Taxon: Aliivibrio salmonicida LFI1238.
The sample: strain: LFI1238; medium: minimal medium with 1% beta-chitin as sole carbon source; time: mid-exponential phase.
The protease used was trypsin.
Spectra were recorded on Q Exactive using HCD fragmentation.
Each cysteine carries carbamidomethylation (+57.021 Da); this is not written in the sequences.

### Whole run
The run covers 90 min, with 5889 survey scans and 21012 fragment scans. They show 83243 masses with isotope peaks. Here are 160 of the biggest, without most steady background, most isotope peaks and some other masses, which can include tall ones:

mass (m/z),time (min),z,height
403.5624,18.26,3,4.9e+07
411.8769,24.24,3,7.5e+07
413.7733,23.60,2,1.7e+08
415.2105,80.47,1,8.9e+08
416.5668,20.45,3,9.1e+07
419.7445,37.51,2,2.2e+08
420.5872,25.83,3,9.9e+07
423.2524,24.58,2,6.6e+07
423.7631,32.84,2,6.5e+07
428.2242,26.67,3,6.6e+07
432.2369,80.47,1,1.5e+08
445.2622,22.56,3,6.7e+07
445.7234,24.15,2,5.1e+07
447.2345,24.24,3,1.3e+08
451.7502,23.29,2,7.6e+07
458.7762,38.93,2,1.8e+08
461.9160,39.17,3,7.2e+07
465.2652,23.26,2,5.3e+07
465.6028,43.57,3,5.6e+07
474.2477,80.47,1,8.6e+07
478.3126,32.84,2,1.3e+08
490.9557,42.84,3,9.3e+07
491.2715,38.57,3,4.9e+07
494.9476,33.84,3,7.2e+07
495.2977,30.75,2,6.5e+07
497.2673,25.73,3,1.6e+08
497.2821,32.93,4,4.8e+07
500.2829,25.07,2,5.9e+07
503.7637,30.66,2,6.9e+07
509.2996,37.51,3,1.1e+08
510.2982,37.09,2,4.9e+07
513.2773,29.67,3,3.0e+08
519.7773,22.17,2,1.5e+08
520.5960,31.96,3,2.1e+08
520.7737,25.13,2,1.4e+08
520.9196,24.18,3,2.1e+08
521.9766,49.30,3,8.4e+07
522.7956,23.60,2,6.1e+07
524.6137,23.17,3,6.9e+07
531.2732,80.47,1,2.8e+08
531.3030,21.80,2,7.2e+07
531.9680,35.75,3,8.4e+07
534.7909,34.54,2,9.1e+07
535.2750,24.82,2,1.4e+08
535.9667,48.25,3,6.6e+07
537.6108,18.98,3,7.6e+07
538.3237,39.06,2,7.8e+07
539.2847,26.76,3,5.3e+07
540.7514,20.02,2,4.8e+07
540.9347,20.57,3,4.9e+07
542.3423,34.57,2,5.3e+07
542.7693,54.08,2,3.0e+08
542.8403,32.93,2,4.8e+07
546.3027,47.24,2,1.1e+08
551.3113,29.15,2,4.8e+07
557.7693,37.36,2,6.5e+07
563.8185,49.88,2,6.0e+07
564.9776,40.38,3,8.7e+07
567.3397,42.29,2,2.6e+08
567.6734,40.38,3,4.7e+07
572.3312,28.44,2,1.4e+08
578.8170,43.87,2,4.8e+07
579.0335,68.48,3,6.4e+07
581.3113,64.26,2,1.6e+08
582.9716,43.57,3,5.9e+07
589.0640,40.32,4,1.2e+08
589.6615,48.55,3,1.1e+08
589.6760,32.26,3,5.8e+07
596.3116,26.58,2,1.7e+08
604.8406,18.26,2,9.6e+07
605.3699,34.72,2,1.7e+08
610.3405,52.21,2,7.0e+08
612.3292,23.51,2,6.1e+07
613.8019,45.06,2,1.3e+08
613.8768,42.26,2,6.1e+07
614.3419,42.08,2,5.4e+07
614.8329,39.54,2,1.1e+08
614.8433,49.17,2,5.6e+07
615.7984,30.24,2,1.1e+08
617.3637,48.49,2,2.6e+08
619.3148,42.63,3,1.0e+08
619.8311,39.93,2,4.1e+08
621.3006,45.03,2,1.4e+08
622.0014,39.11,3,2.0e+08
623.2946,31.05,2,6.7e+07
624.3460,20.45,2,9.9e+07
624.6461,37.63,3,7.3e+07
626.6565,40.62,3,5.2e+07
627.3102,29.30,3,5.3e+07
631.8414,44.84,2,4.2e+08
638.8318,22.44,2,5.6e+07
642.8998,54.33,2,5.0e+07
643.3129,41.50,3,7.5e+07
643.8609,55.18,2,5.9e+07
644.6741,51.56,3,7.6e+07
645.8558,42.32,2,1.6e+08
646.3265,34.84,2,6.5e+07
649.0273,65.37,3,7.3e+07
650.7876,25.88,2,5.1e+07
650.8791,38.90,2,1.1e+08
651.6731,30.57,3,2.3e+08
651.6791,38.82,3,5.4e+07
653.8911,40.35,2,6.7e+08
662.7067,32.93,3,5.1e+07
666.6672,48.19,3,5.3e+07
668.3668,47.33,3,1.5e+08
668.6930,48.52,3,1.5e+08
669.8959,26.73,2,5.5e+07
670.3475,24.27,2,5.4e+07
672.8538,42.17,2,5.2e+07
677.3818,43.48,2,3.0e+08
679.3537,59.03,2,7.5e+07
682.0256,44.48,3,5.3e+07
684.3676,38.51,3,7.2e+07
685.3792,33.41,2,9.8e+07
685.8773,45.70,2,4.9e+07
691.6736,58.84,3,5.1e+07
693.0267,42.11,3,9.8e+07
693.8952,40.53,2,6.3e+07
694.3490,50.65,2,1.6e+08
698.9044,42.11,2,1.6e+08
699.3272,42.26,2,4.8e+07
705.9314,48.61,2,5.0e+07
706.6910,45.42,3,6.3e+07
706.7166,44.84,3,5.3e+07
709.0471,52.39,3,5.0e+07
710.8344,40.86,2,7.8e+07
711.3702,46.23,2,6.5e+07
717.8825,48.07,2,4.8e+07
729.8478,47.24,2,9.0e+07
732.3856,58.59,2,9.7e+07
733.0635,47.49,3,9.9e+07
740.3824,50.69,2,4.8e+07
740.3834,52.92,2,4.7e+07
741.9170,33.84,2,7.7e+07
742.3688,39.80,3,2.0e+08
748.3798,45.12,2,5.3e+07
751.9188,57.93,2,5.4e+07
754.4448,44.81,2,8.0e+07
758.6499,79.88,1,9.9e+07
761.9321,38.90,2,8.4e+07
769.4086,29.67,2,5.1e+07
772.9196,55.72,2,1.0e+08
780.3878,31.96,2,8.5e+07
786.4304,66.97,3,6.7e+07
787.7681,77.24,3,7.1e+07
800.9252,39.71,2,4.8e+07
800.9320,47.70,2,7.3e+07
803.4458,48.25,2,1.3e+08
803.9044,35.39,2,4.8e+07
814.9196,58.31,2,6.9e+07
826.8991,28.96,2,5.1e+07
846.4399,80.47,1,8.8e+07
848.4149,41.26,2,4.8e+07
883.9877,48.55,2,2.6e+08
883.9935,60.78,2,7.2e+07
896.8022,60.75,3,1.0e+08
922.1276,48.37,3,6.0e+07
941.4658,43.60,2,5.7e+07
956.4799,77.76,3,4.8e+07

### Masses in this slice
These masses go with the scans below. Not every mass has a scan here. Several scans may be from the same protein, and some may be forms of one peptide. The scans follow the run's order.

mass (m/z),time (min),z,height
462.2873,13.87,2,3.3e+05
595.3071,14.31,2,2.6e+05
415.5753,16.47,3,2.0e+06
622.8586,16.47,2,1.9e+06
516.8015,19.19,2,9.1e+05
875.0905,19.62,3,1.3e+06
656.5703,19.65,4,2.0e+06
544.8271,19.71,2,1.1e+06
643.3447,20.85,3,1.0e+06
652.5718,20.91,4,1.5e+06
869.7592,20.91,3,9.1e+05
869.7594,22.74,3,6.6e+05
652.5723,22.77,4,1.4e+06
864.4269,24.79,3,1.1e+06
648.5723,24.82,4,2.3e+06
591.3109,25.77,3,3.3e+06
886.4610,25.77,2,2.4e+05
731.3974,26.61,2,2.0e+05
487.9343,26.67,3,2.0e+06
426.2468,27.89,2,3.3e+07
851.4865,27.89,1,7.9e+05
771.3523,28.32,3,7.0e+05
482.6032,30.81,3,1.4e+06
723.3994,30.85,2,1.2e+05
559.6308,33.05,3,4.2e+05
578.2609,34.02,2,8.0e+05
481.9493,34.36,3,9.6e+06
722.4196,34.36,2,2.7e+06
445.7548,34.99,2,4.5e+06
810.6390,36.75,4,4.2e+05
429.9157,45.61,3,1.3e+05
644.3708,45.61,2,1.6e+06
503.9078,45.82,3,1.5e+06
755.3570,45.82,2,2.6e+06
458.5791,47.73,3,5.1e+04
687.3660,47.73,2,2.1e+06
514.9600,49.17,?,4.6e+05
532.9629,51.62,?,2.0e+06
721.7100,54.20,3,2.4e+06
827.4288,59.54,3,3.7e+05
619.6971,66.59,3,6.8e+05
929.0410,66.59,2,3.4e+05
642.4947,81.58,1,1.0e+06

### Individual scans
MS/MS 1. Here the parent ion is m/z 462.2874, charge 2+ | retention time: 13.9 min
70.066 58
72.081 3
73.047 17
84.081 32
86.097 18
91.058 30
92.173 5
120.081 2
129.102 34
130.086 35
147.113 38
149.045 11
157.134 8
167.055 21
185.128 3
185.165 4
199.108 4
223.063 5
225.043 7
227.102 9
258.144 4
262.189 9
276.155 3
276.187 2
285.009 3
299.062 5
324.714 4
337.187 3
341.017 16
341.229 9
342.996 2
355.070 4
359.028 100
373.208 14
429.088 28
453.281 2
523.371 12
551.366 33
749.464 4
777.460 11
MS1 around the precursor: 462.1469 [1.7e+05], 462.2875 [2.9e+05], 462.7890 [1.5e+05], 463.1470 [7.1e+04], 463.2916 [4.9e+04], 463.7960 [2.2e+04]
Peptide call: ALRPLPEK
Confidence in the match: 0.99
Peak assignments:
147.113: y1
276.155: y2
373.208: y3
185.128: b2
341.229: b3
551.366: b5
276.187: b5 2+
324.714: b6 2+
777.460: b7
129.102: y1-H2O
130.086: y1-NH3
258.144: y2-H2O
157.134: a2
523.371: a5
749.464: a7
453.281: parent-H2O 2+
70.066: P immonium
84.081: K-NH3 immonium
86.097: L/I immonium

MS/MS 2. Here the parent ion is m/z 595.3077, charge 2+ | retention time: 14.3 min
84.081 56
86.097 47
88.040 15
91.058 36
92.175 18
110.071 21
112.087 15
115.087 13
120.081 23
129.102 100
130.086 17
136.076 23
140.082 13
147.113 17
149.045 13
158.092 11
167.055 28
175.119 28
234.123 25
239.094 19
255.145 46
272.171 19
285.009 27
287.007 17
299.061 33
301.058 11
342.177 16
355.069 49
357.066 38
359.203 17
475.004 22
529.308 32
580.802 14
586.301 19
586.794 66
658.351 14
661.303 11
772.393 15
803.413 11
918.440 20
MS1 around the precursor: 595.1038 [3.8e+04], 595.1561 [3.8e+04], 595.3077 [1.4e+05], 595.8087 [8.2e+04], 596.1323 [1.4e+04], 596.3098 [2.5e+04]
Peptide call: NFRNEGLSPR
Confidence in the match: 0.99
Peak assignments:
175.119: y1
272.171: y2
359.203: y3
529.308: y5
658.351: y6
772.393: y7
661.303: b5
918.440: b8
158.092: y1-NH3
255.145: y2-NH3
342.177: y3-NH3
234.123: a2
586.301: parent-H2O 2+
586.794: parent-NH3 2+
86.097: L/I immonium
112.087: R-NH3 immonium
120.081: F immonium

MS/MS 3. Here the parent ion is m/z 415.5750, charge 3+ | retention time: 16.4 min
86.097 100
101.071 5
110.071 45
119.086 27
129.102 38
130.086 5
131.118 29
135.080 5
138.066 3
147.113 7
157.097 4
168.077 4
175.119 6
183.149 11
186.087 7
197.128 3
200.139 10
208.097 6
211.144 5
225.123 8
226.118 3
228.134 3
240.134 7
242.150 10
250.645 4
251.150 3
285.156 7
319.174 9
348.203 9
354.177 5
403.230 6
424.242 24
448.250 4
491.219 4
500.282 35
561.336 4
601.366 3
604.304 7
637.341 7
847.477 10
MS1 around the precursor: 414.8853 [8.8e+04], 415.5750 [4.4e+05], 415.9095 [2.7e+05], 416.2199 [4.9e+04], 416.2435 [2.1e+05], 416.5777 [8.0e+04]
Peptide call: LQGVPLHPGAQK
Confidence in the match: 0.99
Peak assignments:
147.113: y1
403.230: y4
500.282: y5
250.645: y5 2+
637.341: y6
319.174: y6 2+
847.477: y8
424.242: y8 2+
242.150: b2
129.102: y1-H2O
130.086: y1-NH3
225.123: b2-NH3
157.097: int GV
183.149: int PL-CO
186.087: int QG
197.128: int VP
211.144: int PL
226.118: int PGA
251.150: int LH
285.156: int QGV
348.203: int PLH
354.177: int PGAQ
86.097: L/I immonium
101.071: Q immonium
110.071: H immonium

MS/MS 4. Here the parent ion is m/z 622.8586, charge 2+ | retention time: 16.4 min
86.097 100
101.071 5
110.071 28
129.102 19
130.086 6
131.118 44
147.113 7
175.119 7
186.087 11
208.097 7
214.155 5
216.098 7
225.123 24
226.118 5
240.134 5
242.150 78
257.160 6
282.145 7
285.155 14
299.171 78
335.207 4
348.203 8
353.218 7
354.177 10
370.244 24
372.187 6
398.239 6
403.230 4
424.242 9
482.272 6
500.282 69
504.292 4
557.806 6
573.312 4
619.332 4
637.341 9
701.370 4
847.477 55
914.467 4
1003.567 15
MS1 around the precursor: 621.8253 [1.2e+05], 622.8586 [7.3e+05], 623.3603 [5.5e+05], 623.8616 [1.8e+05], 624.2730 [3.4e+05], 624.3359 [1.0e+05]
The same neutral mass as scan 3, in a different charge state and at about the same time. Recurring here: that scan's b2, y1, y4, y5, y6, y8 and y8 2+.
Peptide call: LQGVPLHPGAQK
Confidence in the match: 0.99
Peak assignments:
147.113: y1
403.230: y4
500.282: y5
637.341: y6
847.477: y8
424.242: y8 2+
1003.567: y10
242.150: b2
299.171: b3
398.239: b4
129.102: y1-H2O
130.086: y1-NH3
257.160: y2-H2O
557.806: y11-NH3 2+
225.123: b2-NH3
282.145: b3-NH3
214.155: a2
370.244: a4
186.087: int QG
226.118: int PGA
285.155: int QGV
348.203: int PLH
354.177: int PGAQ
573.312: int PLHPGA
86.097: L/I immonium
101.071: Q immonium
110.071: H immonium

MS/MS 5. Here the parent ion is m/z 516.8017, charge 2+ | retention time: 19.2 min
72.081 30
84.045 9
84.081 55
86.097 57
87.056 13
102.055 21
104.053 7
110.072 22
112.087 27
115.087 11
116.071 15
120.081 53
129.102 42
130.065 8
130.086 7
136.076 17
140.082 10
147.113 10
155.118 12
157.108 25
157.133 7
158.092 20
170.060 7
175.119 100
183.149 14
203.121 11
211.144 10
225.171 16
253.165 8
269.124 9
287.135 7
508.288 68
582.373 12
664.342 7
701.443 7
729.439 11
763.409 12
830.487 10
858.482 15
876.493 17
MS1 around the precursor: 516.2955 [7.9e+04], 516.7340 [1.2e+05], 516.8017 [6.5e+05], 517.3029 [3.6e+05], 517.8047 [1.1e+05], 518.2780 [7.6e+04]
Peptide call: RLVVGGFER
Confidence in the match: 0.99
Peak assignments:
175.119: y1
664.342: y6
763.409: y7
876.493: y8
582.373: b6
729.439: b7
858.482: b8
157.108: y1-H2O
158.092: y1-NH3
287.135: y2-NH3
253.165: b2-NH3
701.443: a7
830.487: a8
508.288: parent-NH3 2+
72.081: V immonium
84.045: E-H2O immonium
86.097: L/I immonium
102.055: E immonium
112.087: R-NH3 immonium
120.081: F immonium

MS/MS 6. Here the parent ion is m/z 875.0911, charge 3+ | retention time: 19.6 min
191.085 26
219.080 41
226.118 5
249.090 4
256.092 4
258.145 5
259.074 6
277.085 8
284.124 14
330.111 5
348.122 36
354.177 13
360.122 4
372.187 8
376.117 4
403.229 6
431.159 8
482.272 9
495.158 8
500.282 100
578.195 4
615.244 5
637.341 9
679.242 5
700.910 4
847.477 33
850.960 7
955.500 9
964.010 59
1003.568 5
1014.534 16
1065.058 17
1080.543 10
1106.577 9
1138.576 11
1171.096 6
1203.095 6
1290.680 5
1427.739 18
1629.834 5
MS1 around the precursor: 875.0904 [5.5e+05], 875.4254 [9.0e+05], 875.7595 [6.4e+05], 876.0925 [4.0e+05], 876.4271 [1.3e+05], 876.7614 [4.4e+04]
Compared with scan 3, the neutral mass is about 1378.55 Da heavier. Shared peaks include scan 3's y4, y5, y6 and y8.
Peptide call: M(+15.99)AEM(+15.99)TTPENADRLQGVPLHPGAQK
Confidence in the match: 0.99
Peak assignments:
403.229: y4
500.282: y5
637.341: y6
847.477: y8
1003.568: y10
700.910: y13 2+
850.960: y16 2+
964.010: y18 2+
1014.534: y19 2+
1065.058: y20 2+
1138.576: y21 2+
1203.095: y22 2+
219.080: b2
348.122: b3
495.158: b4
258.145: y2-NH3
955.500: y18-NH3 2+
1106.577: y21-CH4SO 2+
1171.096: y22-CH4SO 2+
284.124: b3-CH4SO
330.111: b3-H2O
431.159: b4-CH4SO
578.195: b5-H2O
679.242: b6-H2O
191.085: a2
226.118: int PGA
249.090: int M(+15.99)T
259.074: int EM(+15.99)-H2O
277.085: int EM(+15.99)
354.177: int PGAQ

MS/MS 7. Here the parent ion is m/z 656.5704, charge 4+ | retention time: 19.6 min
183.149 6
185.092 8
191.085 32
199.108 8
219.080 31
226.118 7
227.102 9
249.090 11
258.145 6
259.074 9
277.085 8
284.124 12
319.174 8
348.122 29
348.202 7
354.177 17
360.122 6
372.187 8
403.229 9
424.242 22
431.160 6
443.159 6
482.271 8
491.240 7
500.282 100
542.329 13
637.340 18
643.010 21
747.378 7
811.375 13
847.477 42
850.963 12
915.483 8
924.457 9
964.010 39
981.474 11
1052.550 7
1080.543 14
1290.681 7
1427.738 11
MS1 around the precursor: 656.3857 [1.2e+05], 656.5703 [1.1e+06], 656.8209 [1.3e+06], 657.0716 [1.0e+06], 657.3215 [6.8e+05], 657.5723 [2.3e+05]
Same neutral mass as scan 6, in a different charge state and at about the same time. The peaks in common include scan 6's b2, b3, y4, y5, y6, y8, y16 2+ and y18 2+.
Peptide call: M(+15.99)AEM(+15.99)TTPENADRLQGVPLHPGAQK
Confidence in the match: 0.90
Peak assignments:
403.229: y4
500.282: y5
637.340: y6
319.174: y6 2+
847.477: y8
424.242: y8 2+
850.963: y16 2+
915.483: y17 2+
964.010: y18 2+
643.010: y18 3+
219.080: b2
348.122: b3
258.145: y2-NH3
284.124: b3-CH4SO
431.160: b4-CH4SO
191.085: a2
199.108: int TP
226.118: int PGA
227.102: int PE
249.090: int M(+15.99)T
259.074: int EM(+15.99)-H2O
277.085: int EM(+15.99)
348.202: int PLH
354.177: int PGAQ

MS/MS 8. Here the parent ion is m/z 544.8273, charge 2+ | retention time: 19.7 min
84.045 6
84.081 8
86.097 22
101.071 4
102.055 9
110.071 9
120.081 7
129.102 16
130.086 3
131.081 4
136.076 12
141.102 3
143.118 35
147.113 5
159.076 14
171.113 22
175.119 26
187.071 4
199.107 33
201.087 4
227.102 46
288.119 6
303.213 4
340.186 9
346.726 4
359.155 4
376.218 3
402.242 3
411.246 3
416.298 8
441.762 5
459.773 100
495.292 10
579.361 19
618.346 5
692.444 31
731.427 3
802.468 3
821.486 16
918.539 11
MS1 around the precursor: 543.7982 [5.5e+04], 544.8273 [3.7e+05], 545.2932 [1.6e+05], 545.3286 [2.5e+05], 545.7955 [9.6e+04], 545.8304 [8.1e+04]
Peptide call: VAPELYLKR
Confidence in the match: 0.99
Peak assignments:
175.119: y1
303.213: y2
416.298: y3
579.361: y4
692.444: y5
346.726: y5 2+
821.486: y6
411.246: y6 2+
918.539: y7
459.773: y7 2+
495.292: y8 2+
171.113: b2
402.242: y6-H2O 2+
143.118: a2
199.107: int PE-CO
227.102: int PE
340.186: int PEL
84.045: E-H2O immonium
84.081: K-NH3 immonium
86.097: L/I immonium
102.055: E immonium
136.076: Y immonium
Probable second peptide in the scan: TGEAIEISAAK, 2+, precursor 545.29. Ions: y1 147.113, b2 159.076, b3 288.119, b4 359.155, y4 376.218, y6 618.346, y7 731.427, y8 802.468

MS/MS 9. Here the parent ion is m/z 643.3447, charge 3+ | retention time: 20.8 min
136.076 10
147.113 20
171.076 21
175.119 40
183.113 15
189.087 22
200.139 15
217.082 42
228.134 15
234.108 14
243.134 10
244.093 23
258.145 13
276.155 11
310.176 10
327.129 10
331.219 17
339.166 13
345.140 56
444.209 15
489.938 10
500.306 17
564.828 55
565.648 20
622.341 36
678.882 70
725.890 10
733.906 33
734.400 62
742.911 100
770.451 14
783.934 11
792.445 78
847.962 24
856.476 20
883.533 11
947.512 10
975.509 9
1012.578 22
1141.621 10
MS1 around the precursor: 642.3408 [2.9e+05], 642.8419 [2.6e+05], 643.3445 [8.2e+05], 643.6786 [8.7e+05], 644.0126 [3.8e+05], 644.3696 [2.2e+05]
Peptide call: TDQVQLDENKLIAERR
Confidence in the match: 0.99
Peak assignments:
175.119: y1
331.219: y2
500.306: y8 2+
564.828: y9 2+
622.341: y10 2+
678.882: y11 2+
742.911: y12 2+
792.445: y13 2+
856.476: y14 2+
217.082: b2
345.140: b3
444.209: b4
733.906: y12-H2O 2+
734.400: y12-NH3 2+
783.934: y13-NH3 2+
847.962: y14-NH3 2+
327.129: b3-H2O
189.087: a2
200.139: int QV-CO
228.134: int QV
244.093: int DQ

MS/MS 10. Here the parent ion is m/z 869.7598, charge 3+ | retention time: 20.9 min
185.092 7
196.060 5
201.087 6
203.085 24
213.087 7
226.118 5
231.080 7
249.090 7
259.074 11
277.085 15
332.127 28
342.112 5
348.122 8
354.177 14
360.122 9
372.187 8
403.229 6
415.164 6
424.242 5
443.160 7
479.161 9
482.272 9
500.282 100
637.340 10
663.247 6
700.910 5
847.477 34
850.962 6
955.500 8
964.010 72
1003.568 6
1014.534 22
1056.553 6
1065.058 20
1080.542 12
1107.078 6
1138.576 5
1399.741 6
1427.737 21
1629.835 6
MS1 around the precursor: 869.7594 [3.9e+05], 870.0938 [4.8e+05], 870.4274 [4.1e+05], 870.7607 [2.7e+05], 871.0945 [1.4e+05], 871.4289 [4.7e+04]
Compared with scan 6, this peptide measures about 15.99 Da lighter. Recurring here: that scan's y8, y10, y13 2+, y16 2+, y18 2+, y19 2+, y20 2+ and y21 2+. Shifted by that mass: that scan's b2 to 203.085, b3 to 332.127, b4 to 479.161.
Peptide call: MAEM(+15.99)TTPENADRLQGVPLHPGAQK
Confidence in the match: 0.99
Peak assignments:
403.229: y4
500.282: y5
637.340: y6
847.477: y8
424.242: y8 2+
1003.568: y10
700.910: y13 2+
850.962: y16 2+
964.010: y18 2+
1014.534: y19 2+
1065.058: y20 2+
1138.576: y21 2+
203.085: b2
332.127: b3
479.161: b4
955.500: y18-NH3 2+
1056.553: y20-NH3 2+
415.164: b4-CH4SO
663.247: b6-H2O
201.087: int AE
226.118: int PGA
231.080: int M(+15.99)T-H2O
249.090: int M(+15.99)T
259.074: int EM(+15.99)-H2O
277.085: int EM(+15.99)
348.122: int AEM(+15.99)
354.177: int PGAQ

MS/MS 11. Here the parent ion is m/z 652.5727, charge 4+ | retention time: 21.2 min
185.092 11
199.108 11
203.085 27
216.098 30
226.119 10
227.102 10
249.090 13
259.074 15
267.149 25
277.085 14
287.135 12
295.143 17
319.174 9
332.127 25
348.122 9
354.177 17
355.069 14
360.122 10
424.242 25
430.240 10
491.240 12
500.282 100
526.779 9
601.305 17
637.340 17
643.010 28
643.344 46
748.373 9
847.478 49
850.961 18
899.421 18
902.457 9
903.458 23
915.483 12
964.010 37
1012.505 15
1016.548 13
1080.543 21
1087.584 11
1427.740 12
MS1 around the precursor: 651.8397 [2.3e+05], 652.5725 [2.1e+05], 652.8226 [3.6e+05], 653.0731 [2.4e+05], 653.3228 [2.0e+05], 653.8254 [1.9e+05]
The same neutral mass as scan 10, in a different charge state and at about the same time. The peaks in common include that scan's b2, b3, y5, y6, y8, y8 2+, y16 2+ and y18 2+.
Peptide call: MAEM(+15.99)TTPENADRLQGVPLHPGAQK
Confidence in the match: 0.80
Alternatives: M(+15.99)AEMTTPENADRLQGVPLHPGAQK (prob. 0.10)
The site of the modification is ambiguous.
Peak assignments under the best match:
500.282: y5
637.340: y6
319.174: y6 2+
847.478: y8
424.242: y8 2+
850.961: y16 2+
915.483: y17 2+
964.010: y18 2+
643.010: y18 3+
203.085: b2
332.127: b3
199.108: int TP
226.119: int PGA
227.102: int PE
249.090: int M(+15.99)T
259.074: int EM(+15.99)-H2O
277.085: int EM(+15.99)
348.122: int AEM(+15.99)
354.177: int PGAQ
643.344: y18 3+ 13C

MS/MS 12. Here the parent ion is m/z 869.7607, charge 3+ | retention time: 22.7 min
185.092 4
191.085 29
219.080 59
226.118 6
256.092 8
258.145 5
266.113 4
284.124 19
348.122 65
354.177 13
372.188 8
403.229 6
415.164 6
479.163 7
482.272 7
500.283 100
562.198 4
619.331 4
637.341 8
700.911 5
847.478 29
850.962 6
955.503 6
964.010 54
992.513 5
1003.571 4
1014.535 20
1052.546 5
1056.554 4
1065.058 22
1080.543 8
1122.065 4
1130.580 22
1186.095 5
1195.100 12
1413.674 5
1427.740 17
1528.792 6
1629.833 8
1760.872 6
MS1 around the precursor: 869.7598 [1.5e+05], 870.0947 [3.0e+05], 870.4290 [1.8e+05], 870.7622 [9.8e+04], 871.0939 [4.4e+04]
The same precursor as scan 10, but 2 min later. A modification may sit on another residue here, which would move the fragments between the two sites. Recurring here: scan 10's y6, y8, y10, y13 2+, y16 2+, y18 2+, y19 2+ and y20 2+.
Peptide call: M(+15.99)AEMTTPENADRLQGVPLHPGAQK
Confidence in the match: 0.99
Peak assignments:
403.229: y4
500.283: y5
637.341: y6
847.478: y8
1003.571: y10
700.911: y13 2+
850.962: y16 2+
964.010: y18 2+
1014.535: y19 2+
1065.058: y20 2+
1130.580: y21 2+
1195.100: y22 2+
219.080: b2
348.122: b3
479.163: b4
258.145: y2-NH3
955.503: y18-NH3 2+
1056.554: y20-NH3 2+
1122.065: y21-NH3 2+
1186.095: y22-H2O 2+
284.124: b3-CH4SO
415.164: b4-CH4SO
562.198: b5-H2O
191.085: a2
226.118: int PGA
354.177: int PGAQ

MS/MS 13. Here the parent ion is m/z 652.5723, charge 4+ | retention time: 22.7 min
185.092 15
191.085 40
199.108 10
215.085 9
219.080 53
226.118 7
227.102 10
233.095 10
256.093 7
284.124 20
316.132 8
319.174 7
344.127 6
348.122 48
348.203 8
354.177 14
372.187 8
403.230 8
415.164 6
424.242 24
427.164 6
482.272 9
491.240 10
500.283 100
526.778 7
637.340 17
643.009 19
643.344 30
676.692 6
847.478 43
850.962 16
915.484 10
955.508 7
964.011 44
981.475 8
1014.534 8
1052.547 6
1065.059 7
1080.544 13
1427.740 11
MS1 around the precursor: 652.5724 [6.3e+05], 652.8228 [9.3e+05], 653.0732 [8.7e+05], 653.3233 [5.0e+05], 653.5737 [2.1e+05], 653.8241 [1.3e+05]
Same neutral mass as scan 12, at another charge and at about the same time. Recurring here: that scan's y4, y5, y6, y8, y16 2+, y18 2+, y19 2+ and y20 2+.
Peptide call: M(+15.99)AEMTTPENADRLQGVPLHPGAQK
Confidence in the match: 0.90
Peak assignments:
403.230: y4
500.283: y5
637.340: y6
319.174: y6 2+
847.478: y8
424.242: y8 2+
850.962: y16 2+
915.484: y17 2+
964.011: y18 2+
643.009: y18 3+
1014.534: y19 2+
676.692: y19 3+
1065.059: y20 2+
219.080: b2
348.122: b3
284.124: b3-CH4SO
415.164: b4-CH4SO
191.085: a2
199.108: int TP
215.085: int MT-H2O
226.118: int PGA
227.102: int PE
233.095: int MT
348.203: int PLH
354.177: int PGAQ
643.344: y18 3+ 13C

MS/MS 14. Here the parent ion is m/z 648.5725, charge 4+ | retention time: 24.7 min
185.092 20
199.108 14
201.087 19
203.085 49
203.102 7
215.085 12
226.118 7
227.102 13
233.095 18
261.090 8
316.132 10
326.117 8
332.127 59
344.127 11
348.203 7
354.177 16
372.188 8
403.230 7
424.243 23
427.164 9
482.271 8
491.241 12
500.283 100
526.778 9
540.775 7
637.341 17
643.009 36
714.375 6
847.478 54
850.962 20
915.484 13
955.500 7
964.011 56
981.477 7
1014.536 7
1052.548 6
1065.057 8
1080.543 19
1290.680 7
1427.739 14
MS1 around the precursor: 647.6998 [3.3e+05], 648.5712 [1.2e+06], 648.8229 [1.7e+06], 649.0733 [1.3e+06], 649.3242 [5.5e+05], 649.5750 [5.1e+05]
Compared with scan 10, the neutral mass is about 16.00 Da lighter. The peaks in common include scan 10's y5, y6, y8, y8 2+, y16 2+, y18 2+, y19 2+ and y20 2+.
Peptide call: MAEMTTPENADRLQGVPLHPGAQK
Confidence in the match: 0.90
Peak assignments:
403.230: y4
500.283: y5
637.341: y6
847.478: y8
424.243: y8 2+
850.962: y16 2+
915.484: y17 2+
964.011: y18 2+
643.009: y18 3+
1014.536: y19 2+
1065.057: y20 2+
203.085: b2
332.127: b3
955.500: y18-NH3 2+
185.092: int TT-H2O
199.108: int TP
201.087: int AE
203.102: int TT
215.085: int MT-H2O
226.118: int PGA
227.102: int PE
233.095: int MT
261.090: int EM
348.203: int PLH
354.177: int PGAQ

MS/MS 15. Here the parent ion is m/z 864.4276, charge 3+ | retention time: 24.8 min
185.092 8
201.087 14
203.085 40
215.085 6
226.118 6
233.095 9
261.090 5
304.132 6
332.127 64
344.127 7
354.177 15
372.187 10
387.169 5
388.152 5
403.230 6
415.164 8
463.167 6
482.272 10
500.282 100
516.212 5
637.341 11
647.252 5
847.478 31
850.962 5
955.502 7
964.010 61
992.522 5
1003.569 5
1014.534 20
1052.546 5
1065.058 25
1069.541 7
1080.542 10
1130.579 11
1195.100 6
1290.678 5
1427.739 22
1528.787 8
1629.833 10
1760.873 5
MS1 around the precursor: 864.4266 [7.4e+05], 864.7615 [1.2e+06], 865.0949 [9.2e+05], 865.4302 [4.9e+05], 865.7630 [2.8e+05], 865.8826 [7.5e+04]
Same neutral mass as scan 14, in a different charge state and at about the same time. The peaks in common include that scan's y4, y5, y6, y8, y16 2+, y18 2+, y19 2+ and y20 2+.
Peptide call: MAEMTTPENADRLQGVPLHPGAQK
Confidence in the match: 0.90
Peak assignments:
403.230: y4
500.282: y5
637.341: y6
847.478: y8
1003.569: y10
850.962: y16 2+
964.010: y18 2+
1014.534: y19 2+
1065.058: y20 2+
1130.579: y21 2+
1195.100: y22 2+
203.085: b2
332.127: b3
463.167: b4
955.502: y18-NH3 2+
647.252: b6-H2O
304.132: a3
201.087: int AE
215.085: int MT-H2O
226.118: int PGA
233.095: int MT
261.090: int EM
354.177: int PGAQ

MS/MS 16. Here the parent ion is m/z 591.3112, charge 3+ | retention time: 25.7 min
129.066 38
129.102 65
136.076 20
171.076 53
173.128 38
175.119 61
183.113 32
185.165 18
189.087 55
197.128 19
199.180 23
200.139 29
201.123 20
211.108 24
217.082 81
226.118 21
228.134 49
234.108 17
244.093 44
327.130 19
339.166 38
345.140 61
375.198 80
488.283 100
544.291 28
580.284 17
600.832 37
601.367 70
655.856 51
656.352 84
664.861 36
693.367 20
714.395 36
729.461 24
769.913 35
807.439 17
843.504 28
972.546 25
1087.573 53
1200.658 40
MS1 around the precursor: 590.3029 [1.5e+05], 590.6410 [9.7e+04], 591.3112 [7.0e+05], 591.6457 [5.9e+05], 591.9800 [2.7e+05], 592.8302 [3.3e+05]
Against scan 9, this peptide measures about 156.10 Da lighter. Recurring here: scan 9's b2, b3 and y1. Moved by the same mass, divided by the ion's charge: scan 9's y10 2+ to 544.291 (y9 2+ here), y11 2+ to 600.832 (y10 2+ here), y12 2+ to 664.861 (y11 2+ here), y13 2+ to 714.395 (y12 2+ here).
Peptide call: TDQVQLDENKLIAER
Confidence in the match: 0.99
Peak assignments:
175.119: y1
375.198: y3
488.283: y4
601.367: y5
729.461: y6
843.504: y7
972.546: y8
1087.573: y9
544.291: y9 2+
1200.658: y10
600.832: y10 2+
664.861: y11 2+
714.395: y12 2+
217.082: b2
345.140: b3
655.856: y11-H2O 2+
656.352: y11-NH3 2+
769.913: y13-NH3 2+
327.130: b3-H2O
189.087: a2
200.139: int QV-CO
228.134: int QV
244.093: int DQ

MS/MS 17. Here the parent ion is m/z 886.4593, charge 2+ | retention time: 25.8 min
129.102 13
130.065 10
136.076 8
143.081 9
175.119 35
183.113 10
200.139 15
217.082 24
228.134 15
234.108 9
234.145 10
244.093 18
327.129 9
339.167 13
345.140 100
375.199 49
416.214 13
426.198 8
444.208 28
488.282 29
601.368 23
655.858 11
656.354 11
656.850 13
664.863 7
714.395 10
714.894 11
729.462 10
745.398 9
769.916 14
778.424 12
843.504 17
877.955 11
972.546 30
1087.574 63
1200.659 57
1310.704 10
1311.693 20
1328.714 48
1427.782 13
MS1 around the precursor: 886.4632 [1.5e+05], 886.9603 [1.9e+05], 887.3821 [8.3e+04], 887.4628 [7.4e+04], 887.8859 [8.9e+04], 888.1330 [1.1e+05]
Same neutral mass as scan 16, in a different charge state and at about the same time. Shared peaks include scan 16's y5, y6, y7, y8, y9, y10, y11 2+ and y12 2+.
Peptide call: TDQVQLDENKLIAER
Confidence in the match: 0.99
Peak assignments:
175.119: y1
375.199: y3
488.282: y4
601.368: y5
729.462: y6
843.504: y7
972.546: y8
1087.574: y9
1200.659: y10
1328.714: y11
664.863: y11 2+
1427.782: y12
714.395: y12 2+
778.424: y13 2+
217.082: b2
345.140: b3
444.208: b4
1310.704: y11-H2O
1311.693: y11-NH3
655.858: y11-H2O 2+
656.354: y11-NH3 2+
769.916: y13-NH3 2+
327.129: b3-H2O
426.198: b4-H2O
416.214: a4
877.955: parent-NH3 2+
200.139: int QV-CO
228.134: int QV
244.093: int DQ
656.850: y11-NH3 2+ 13C
714.894: y12 2+ 13C

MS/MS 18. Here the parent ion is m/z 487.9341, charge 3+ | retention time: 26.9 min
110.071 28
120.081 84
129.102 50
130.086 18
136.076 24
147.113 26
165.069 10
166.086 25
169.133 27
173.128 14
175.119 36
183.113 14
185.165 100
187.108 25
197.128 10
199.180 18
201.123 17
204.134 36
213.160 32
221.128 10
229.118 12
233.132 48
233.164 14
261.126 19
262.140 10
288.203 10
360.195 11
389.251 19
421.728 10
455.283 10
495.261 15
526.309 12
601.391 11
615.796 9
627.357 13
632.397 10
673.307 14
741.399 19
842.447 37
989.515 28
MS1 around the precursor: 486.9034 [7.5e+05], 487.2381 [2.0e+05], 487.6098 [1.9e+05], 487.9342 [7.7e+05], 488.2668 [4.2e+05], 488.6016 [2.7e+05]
Peptide call: LVM(+15.99)LFTNTHTIR
Confidence in the match: 0.99
Peak assignments:
175.119: y1
288.203: y2
389.251: y3
526.309: y4
627.357: y5
741.399: y6
842.447: y7
421.728: y7 2+
989.515: y8
495.261: y8 2+
213.160: b2
360.195: b3
185.165: a2
233.132: int M(+15.99)L-CO
261.126: int M(+15.99)L
110.071: H immonium
120.081: F immonium

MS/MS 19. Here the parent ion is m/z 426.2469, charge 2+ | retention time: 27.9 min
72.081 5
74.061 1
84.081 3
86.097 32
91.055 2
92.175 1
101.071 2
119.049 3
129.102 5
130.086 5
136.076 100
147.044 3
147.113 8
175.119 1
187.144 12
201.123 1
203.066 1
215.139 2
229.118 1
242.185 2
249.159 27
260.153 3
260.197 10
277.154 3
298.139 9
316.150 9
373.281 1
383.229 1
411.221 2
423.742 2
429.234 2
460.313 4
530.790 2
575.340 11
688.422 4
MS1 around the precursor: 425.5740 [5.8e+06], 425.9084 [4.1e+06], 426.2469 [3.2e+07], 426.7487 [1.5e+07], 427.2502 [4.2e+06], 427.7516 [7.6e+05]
Peptide call: YLDSIIK
Confidence in the match: 0.99
Peak assignments:
147.113: y1
260.197: y2
373.281: y3
460.313: y4
575.340: y5
688.422: y6
277.154: b2
129.102: y1-H2O
130.086: y1-NH3
242.185: y2-H2O
249.159: a2
201.123: int SI
203.066: int DS
229.118: int LD
298.139: int LDS-H2O
316.150: int LDS
429.234: int LDSI
84.081: K-NH3 immonium
86.097: L/I immonium
136.076: Y immonium

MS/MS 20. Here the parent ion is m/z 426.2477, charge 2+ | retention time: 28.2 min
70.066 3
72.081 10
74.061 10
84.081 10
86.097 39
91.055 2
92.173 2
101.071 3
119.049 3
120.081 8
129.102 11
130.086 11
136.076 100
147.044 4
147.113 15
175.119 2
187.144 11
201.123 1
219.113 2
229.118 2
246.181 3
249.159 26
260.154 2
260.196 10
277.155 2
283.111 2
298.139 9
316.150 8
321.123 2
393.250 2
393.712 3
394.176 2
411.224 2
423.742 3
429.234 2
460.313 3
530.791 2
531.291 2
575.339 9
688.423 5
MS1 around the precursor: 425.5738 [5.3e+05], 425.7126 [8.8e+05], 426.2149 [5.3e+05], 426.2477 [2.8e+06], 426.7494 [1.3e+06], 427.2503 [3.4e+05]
The same precursor as scan 19 and at about the same time. The peaks in common include that scan's b2, y1, y2, y4, y5 and y6.
Peptide call: YLDSIIK
Confidence in the match: 0.99
Peak assignments:
147.113: y1
260.196: y2
460.313: y4
575.339: y5
688.423: y6
277.155: b2
129.102: y1-H2O
130.086: y1-NH3
249.159: a2
201.123: int SI
229.118: int LD
298.139: int LDS-H2O
316.150: int LDS
429.234: int LDSI
84.081: K-NH3 immonium
86.097: L/I immonium
136.076: Y immonium

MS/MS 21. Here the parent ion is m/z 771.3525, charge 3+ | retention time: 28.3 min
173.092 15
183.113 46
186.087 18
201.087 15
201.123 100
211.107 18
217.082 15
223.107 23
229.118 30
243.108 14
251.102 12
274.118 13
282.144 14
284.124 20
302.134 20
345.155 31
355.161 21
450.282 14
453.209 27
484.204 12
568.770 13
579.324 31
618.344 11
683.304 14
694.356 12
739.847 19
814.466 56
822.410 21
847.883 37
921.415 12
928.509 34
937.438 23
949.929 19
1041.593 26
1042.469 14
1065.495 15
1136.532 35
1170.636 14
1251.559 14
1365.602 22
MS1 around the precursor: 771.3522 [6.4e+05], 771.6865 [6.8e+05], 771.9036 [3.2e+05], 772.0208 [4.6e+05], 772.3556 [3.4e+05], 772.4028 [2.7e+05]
Peptide call: EVANGFSELNDAQDQDERFK
Confidence in the match: 0.99
Peak assignments:
450.282: y3
579.324: y4
694.356: y5
822.410: y6
937.438: y7
1065.495: y8
1136.532: y9
568.770: y9 2+
1251.559: y10
1365.602: y11
683.304: y11 2+
739.847: y12 2+
847.883: y14 2+
921.415: y15 2+
949.929: y16 2+
1042.469: y18 2+
229.118: b2
211.107: b2-H2O
282.144: b3-H2O
453.209: b5-H2O
201.123: a2
186.087: int AN
217.082: int SE
243.108: int ANG
Probable second peptide in the scan: EATAELNPVAATEVK, 2+, precursor 771.90. Ions: b2 201.087, b3 302.134, y6 618.344, y8 814.466, y9 928.509, y10 1041.593, y11 1170.636

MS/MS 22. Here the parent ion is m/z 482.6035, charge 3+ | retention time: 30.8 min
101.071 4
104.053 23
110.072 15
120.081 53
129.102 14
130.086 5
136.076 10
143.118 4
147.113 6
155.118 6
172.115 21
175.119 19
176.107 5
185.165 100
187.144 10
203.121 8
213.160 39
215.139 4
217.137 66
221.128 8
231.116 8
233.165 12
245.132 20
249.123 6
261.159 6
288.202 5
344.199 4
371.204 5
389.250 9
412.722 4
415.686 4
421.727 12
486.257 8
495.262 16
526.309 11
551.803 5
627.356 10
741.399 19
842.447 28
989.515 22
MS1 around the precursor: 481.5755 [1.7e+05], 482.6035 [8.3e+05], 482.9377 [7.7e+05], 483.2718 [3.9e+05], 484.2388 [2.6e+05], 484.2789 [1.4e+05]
Against scan 18, the neutral mass is about 15.99 Da lighter. Recurring here: scan 18's y3, y4, y5, y6, y7, y7 2+, y8 and y8 2+. Moved by the same mass: that scan's b3 to 344.199.
Peptide call: LVMLFTNTHTIR
Confidence in the match: 0.99
Peak assignments:
175.119: y1
288.202: y2
389.250: y3
526.309: y4
627.356: y5
741.399: y6
371.204: y6 2+
842.447: y7
421.727: y7 2+
989.515: y8
495.262: y8 2+
551.803: y9 2+
213.160: b2
344.199: b3
412.722: y7-H2O 2+
486.257: y8-H2O 2+
185.165: a2
187.144: int TI-CO
203.121: int VM-CO
215.139: int TI
217.137: int ML-CO
221.128: int FT-CO
231.116: int VM
233.165: int LF-CO
245.132: int ML
249.123: int FT
261.159: int LF
104.053: M immonium
110.072: H immonium
120.081: F immonium

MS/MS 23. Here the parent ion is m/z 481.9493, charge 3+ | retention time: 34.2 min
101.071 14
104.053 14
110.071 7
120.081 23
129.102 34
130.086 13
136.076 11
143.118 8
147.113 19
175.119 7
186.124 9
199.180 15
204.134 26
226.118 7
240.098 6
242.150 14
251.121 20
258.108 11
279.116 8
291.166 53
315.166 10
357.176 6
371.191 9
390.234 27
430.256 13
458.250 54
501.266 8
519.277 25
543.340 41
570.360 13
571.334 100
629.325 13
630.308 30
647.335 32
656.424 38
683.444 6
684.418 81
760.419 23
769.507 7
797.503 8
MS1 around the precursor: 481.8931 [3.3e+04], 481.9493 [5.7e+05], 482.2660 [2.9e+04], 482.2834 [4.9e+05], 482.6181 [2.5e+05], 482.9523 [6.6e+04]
Peptide call: RGPFLLIQEVSGK
Confidence in the match: 0.99
Peak assignments:
147.113: y1
204.134: y2
291.166: y3
390.234: y4
519.277: y5
647.335: y6
760.419: y7
458.250: b4
571.334: b5
684.418: b6
797.503: b7
129.102: y1-H2O
130.086: y1-NH3
186.124: y2-H2O
501.266: y5-H2O
629.325: y6-H2O
630.308: y6-NH3
315.166: y6-H2O 2+
430.256: a4
543.340: a5
656.424: a6
769.507: a7
240.098: int QE-H2O
242.150: int IQ
258.108: int QE
357.176: int QEV
371.191: int IQE
101.071: Q immonium
120.081: F immonium

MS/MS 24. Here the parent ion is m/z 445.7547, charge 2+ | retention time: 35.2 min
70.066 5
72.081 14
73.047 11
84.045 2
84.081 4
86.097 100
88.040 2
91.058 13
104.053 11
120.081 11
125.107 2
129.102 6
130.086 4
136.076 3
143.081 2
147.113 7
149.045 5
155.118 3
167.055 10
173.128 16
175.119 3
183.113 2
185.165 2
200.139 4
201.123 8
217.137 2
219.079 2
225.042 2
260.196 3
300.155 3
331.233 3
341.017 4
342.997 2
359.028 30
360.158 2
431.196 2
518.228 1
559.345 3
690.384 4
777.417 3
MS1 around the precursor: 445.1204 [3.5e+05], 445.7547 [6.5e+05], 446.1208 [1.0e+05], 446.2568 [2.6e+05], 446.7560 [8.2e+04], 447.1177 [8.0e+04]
Peptide call: LSMLDAIK
Confidence in the match: 0.99
Peak assignments:
147.113: y1
260.196: y2
331.233: y3
559.345: y5
690.384: y6
777.417: y7
201.123: b2
129.102: y1-H2O
130.086: y1-NH3
183.113: b2-H2O
173.128: a2
219.079: int SM
300.155: int LDA
360.158: int MLD
431.196: int MLDA
84.081: K-NH3 immonium
86.097: L/I immonium
88.040: D immonium
104.053: M immonium

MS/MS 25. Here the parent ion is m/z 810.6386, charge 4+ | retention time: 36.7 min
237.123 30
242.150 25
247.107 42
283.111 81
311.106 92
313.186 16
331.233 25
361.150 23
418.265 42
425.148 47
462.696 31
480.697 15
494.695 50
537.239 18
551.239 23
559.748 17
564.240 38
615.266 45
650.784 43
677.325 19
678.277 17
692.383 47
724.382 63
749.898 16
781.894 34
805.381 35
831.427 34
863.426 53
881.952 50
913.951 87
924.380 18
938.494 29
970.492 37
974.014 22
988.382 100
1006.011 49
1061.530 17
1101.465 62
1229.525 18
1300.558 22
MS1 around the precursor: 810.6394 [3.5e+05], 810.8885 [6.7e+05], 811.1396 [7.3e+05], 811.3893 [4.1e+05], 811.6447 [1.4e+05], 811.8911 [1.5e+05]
Peptide call: M(+15.99)YNPEHAEIQALTYDGVQDRDLM(+15.99)VSIAK
Confidence in the match: 0.90
Peak assignments:
331.233: y3
418.265: y4
724.382: y13 2+
781.894: y14 2+
863.426: y15 2+
913.951: y16 2+
970.492: y17 2+
1006.011: y18 2+
311.106: b2
425.148: b3
988.382: b8
494.695: b8 2+
1101.465: b9
551.239: b9 2+
1229.525: b10
615.266: b10 2+
1300.558: b11
650.784: b11 2+
692.383: y13-CH4SO 2+
749.898: y14-CH4SO 2+
831.427: y15-CH4SO 2+
881.952: y16-CH4SO 2+
938.494: y17-CH4SO 2+
974.014: y18-CH4SO 2+
1061.530: y19-NH3 2+
247.107: b2-CH4SO
361.150: b3-CH4SO
924.380: b8-CH4SO
283.111: a2
242.150: int IQ
313.186: int IQA
564.240: int PEHAE
677.325: int PEHAEI

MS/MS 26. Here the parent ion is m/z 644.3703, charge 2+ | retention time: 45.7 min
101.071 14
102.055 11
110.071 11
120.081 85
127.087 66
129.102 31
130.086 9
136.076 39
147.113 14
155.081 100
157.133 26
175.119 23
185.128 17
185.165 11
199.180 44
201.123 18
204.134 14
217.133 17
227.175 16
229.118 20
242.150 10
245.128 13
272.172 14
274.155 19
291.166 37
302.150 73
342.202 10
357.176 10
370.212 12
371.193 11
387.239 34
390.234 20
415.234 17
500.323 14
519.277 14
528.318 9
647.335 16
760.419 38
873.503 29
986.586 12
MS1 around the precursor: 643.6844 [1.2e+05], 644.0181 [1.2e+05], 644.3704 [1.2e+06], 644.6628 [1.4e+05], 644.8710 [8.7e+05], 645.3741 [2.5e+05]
Against scan 23, this peptide measures about 156.10 Da lighter. Recurring here: that scan's y1, y2, y3, y4, y5, y6 and y7. Shifted by that mass: scan 23's b4 to 302.150 (b3 here), b5 to 415.234 (b4 here), b6 to 528.318 (b5 here).
Peptide call: GPFLLIQEVSGK
Confidence in the match: 0.99
Peak assignments:
147.113: y1
204.134: y2
291.166: y3
390.234: y4
519.277: y5
647.335: y6
760.419: y7
873.503: y8
986.586: y9
155.081: b2
302.150: b3
415.234: b4
528.318: b5
129.102: y1-H2O
130.086: y1-NH3
127.087: a2
274.155: a3
387.239: a4
500.323: a5
199.180: int LL-CO
201.123: int EV-CO
217.133: int PF-CO
227.175: int LL
229.118: int EV
242.150: int IQ
245.128: int PF
357.176: int QEV
371.193: int IQE
101.071: Q immonium
102.055: E immonium
120.081: F immonium

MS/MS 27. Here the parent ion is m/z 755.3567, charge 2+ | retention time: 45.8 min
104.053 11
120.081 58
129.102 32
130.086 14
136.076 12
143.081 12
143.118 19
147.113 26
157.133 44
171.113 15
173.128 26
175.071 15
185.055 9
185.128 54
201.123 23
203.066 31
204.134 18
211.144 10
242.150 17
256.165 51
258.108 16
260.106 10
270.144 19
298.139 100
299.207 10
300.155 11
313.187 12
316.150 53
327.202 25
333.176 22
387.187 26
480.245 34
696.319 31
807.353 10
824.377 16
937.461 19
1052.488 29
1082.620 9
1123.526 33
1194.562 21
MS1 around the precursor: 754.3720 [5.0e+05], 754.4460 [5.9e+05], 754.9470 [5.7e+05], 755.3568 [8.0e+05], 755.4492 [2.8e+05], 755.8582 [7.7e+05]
Peptide call: DSLAADLQSEFGEK
Confidence in the match: 0.99
Peak assignments:
147.113: y1
333.176: y3
480.245: y4
696.319: y6
824.377: y7
937.461: y8
1052.488: y9
1123.526: y10
1194.562: y11
203.066: b2
316.150: b3
387.187: b4
129.102: y1-H2O
130.086: y1-NH3
807.353: y7-NH3
185.055: b2-H2O
298.139: b3-H2O
175.071: a2
143.081: int AA
157.133: int LA-CO
173.128: int SL-CO
185.128: int LA
201.123: int SL
242.150: int LQ
256.165: int LAA
258.108: int AAD
300.155: int ADL
120.081: F immonium

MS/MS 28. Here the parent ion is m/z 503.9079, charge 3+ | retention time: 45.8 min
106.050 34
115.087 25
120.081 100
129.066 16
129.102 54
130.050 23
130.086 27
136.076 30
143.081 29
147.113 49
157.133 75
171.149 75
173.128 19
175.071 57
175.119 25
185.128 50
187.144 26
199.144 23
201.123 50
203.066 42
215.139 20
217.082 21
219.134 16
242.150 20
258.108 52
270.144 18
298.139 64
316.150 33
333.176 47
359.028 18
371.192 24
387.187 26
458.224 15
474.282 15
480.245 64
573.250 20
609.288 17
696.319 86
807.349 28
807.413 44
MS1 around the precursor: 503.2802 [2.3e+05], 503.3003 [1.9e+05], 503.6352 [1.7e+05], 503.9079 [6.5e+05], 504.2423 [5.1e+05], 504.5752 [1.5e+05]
The same neutral mass as scan 27, at another charge and at about the same time. Recurring here: scan 27's b2, b3, b4, y1, y3, y4 and y6.
Peptide call: DSLAADLQSEFGEK
Confidence in the match: 0.99
Peak assignments:
147.113: y1
333.176: y3
480.245: y4
609.288: y5
696.319: y6
203.066: b2
316.150: b3
387.187: b4
458.224: b5
573.250: b6
129.102: y1-H2O
130.086: y1-NH3
807.349: y7-NH3
298.139: b3-H2O
175.071: a2
115.087: int AA-CO
143.081: int AA
157.133: int LA-CO
173.128: int SL-CO
185.128: int LA
201.123: int SL
217.082: int SE
242.150: int LQ
258.108: int AAD
371.192: int LAAD
120.081: F immonium

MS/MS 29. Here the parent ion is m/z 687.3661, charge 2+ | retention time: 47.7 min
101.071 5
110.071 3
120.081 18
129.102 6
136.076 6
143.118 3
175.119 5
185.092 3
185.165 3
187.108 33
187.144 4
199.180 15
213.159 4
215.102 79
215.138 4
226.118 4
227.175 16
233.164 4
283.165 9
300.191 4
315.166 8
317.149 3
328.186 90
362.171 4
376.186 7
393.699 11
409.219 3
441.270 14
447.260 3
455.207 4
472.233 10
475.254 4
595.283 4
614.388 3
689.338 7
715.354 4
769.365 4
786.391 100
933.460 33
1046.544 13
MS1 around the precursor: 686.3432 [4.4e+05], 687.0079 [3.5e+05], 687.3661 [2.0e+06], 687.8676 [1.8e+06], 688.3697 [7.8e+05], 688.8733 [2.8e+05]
Peptide call: DVILFPSMRPQA
Confidence in the match: 0.99
Peak assignments:
315.166: y3
689.338: y6
786.391: y7
393.699: y7 2+
933.460: y8
1046.544: y9
215.102: b2
328.186: b3
441.270: b4
769.365: y7-NH3
187.108: a2
300.191: a3
185.092: int PS
185.165: int VI-CO
199.180: int IL-CO
213.159: int VI
226.118: int PQ
227.175: int IL
472.233: int PSMR
101.071: Q immonium
120.081: F immonium

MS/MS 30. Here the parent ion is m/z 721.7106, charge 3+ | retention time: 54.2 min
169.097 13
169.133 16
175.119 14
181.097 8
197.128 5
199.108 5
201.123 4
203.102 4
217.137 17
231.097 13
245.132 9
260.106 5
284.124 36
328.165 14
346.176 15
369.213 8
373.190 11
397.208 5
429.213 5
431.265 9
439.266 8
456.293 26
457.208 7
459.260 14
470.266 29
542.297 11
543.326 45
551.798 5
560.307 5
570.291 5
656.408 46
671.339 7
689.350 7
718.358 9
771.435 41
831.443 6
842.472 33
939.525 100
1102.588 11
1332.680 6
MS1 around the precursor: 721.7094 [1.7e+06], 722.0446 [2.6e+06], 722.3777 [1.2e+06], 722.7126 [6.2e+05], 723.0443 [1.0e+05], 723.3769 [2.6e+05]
Peptide call: LMQPTFITEYPADISPLAR
Confidence in the match: 0.99
Peak assignments:
175.119: y1
456.293: y4
543.326: y5
656.408: y6
771.435: y7
842.472: y8
939.525: y9
470.266: y9 2+
1102.588: y10
551.798: y10 2+
1332.680: y12
245.132: b2
373.190: b3
718.358: b6
831.443: b7
439.266: y4-NH3
217.137: a2
169.097: int PA
181.097: int PT-H2O
199.108: int PT
201.123: int IS
203.102: int TE-CO
231.097: int TE
260.106: int MQ
284.124: int PAD
328.165: int PTF-H2O
346.176: int PTF
369.213: int SPLA
397.208: int PADI
459.260: int PTFI
560.307: int PTFIT
689.350: int PTFITE

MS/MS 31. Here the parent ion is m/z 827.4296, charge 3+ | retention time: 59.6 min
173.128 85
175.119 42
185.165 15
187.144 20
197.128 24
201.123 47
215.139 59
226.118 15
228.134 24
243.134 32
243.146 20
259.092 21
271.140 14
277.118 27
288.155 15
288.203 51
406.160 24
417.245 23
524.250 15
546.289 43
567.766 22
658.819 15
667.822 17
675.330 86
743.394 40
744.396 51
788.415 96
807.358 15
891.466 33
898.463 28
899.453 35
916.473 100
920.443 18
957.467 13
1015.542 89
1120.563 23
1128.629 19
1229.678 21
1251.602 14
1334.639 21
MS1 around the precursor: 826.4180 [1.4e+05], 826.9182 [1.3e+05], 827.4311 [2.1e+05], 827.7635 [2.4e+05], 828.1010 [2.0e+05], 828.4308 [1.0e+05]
Peptide call: TVSPQLHDELMTLVQIEEELR
Confidence in the match: 0.99
Peak assignments:
175.119: y1
288.203: y2
417.245: y3
546.289: y4
675.330: y5
788.415: y6
916.473: y7
1015.542: y8
1128.629: y9
1229.678: y10
201.123: b2
288.155: b3
1120.563: b10
1251.602: b11
898.463: y7-H2O
899.453: y7-NH3
1334.639: b12-H2O
667.822: b12-H2O 2+
173.128: a2
187.144: int TL-CO
197.128: int TL-H2O
215.139: int TL
226.118: int PQ
228.134: int VQ
243.134: int EL
259.092: int EE

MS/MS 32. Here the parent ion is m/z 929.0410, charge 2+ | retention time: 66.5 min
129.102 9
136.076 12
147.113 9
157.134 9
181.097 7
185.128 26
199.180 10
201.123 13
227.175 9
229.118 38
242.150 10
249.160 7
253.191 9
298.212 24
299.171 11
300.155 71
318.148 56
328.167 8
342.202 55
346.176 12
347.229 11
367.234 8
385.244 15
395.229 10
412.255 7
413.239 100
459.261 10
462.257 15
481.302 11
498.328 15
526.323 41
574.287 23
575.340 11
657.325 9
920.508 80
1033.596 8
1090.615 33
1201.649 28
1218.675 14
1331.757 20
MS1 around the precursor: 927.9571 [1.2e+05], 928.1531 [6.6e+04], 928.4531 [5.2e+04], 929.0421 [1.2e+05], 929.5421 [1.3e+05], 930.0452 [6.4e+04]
Peptide call: IDLALIQGIPTFIDTVK
Confidence in the match: 0.99
Peak assignments:
147.113: y1
347.229: y3
462.257: y4
575.340: y5
920.508: y8
1033.596: y9
1090.615: y10
1218.675: y11
1331.757: y12
229.118: b2
342.202: b3
413.239: b4
526.323: b5
129.102: y1-H2O
1201.649: y11-NH3
395.229: b4-H2O
201.123: a2
385.244: a4
498.328: a5
157.134: int LA-CO
185.128: int LA
199.180: int LI-CO
227.175: int LI
242.150: int IQ
298.212: int LAL
299.171: int IQG
300.155: int DLA
328.167: int PTF-H2O
346.176: int PTF
412.255: int LIQG
459.261: int IPTF
574.287: int PTFID

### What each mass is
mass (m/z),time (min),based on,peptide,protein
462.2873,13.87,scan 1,ALRPLPEK,lysS
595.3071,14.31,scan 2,NFRNEGLSPR,lysS
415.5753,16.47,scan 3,LQGVPLHPGAQK,Immunogenic protein (B6EJP9)
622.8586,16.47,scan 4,LQGVPLHPGAQK,Immunogenic protein (B6EJP9)
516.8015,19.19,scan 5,RLVVGGFER,lysS
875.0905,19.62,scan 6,M(+15.99)AEM(+15.99)TTPENADRLQGVPLHPGAQK,Immunogenic protein (B6EJP9)
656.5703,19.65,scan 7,M(+15.99)AEM(+15.99)TTPENADRLQGVPLHPGAQK,Immunogenic protein (B6EJP9)
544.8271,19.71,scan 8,VAPELYLKR,lysS
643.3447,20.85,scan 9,TDQVQLDENKLIAERR,lysS
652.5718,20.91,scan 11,MAEM(+15.99)TTPENADRLQGVPLHPGAQK (site uncertain),Immunogenic protein (B6EJP9)
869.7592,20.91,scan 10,MAEM(+15.99)TTPENADRLQGVPLHPGAQK,Immunogenic protein (B6EJP9)
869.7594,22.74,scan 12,M(+15.99)AEMTTPENADRLQGVPLHPGAQK,Immunogenic protein (B6EJP9)
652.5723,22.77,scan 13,M(+15.99)AEMTTPENADRLQGVPLHPGAQK,Immunogenic protein (B6EJP9)
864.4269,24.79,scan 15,MAEMTTPENADRLQGVPLHPGAQK,Immunogenic protein (B6EJP9)
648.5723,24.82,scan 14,MAEMTTPENADRLQGVPLHPGAQK,Immunogenic protein (B6EJP9)
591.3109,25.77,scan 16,TDQVQLDENKLIAER,lysS
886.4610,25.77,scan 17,TDQVQLDENKLIAER,lysS
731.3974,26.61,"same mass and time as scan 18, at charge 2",LVM(+15.99)LFTNTHTIR,lysS
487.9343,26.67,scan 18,LVM(+15.99)LFTNTHTIR,lysS
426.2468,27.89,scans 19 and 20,YLDSIIK,Immunogenic protein (B6EJP9)
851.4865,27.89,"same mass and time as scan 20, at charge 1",YLDSIIK,Immunogenic protein (B6EJP9)
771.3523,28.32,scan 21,EVANGFSELNDAQDQDERFK,lysS
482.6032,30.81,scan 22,LVMLFTNTHTIR,lysS
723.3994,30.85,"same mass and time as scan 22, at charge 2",LVMLFTNTHTIR,lysS
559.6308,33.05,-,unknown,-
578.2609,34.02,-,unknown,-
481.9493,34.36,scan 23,RGPFLLIQEVSGK,lysS
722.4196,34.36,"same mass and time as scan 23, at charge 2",RGPFLLIQEVSGK,lysS
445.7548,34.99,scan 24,LSMLDAIK,lysS
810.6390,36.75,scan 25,M(+15.99)YNPEHAEIQALTYDGVQDRDLM(+15.99)VSIAK,lysS
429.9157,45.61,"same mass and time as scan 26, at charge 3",GPFLLIQEVSGK,lysS
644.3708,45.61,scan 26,GPFLLIQEVSGK,lysS
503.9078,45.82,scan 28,DSLAADLQSEFGEK,lysS
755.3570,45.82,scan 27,DSLAADLQSEFGEK,lysS
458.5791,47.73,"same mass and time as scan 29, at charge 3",DVILFPSMRPQA,lysS
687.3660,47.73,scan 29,DVILFPSMRPQA,lysS
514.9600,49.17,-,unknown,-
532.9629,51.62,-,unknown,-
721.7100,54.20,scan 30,LMQPTFITEYPADISPLAR,lysS
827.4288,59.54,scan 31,TVSPQLHDELMTLVQIEEELR,rbsD
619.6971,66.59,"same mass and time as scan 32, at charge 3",IDLALIQGIPTFIDTVK,rbsD
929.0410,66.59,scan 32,IDLALIQGIPTFIDTVK,rbsD
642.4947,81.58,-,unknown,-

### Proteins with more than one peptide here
- Scans 1, 2, 5, 8, 9, 16, 17, 18, 21, 22, 23, 24, 25, 26, 27, 28, 29 and 30: 15 peptides of Lysine--tRNA ligase (lysS, B6EMX2). These scans cover residues 2-17, 39-52, 74-86, 139-146, 228-244, 251-260, 317-352, 380-398, 418-437 and 478-501 of its 501 residues.
- Scans 3, 4, 6, 7, 10, 11, 12, 13, 14, 15, 19 and 20: 3 peptides of Immunogenic protein (VSAL_I1229, B6EJP9). These scans cover residues 280-310 of its 310 residues.
- Scans 31 and 32: 2 peptides of D-ribose pyranase (rbsD, B6EKH2). These scans cover residues 40-56 and 75-95 of its 139 residues.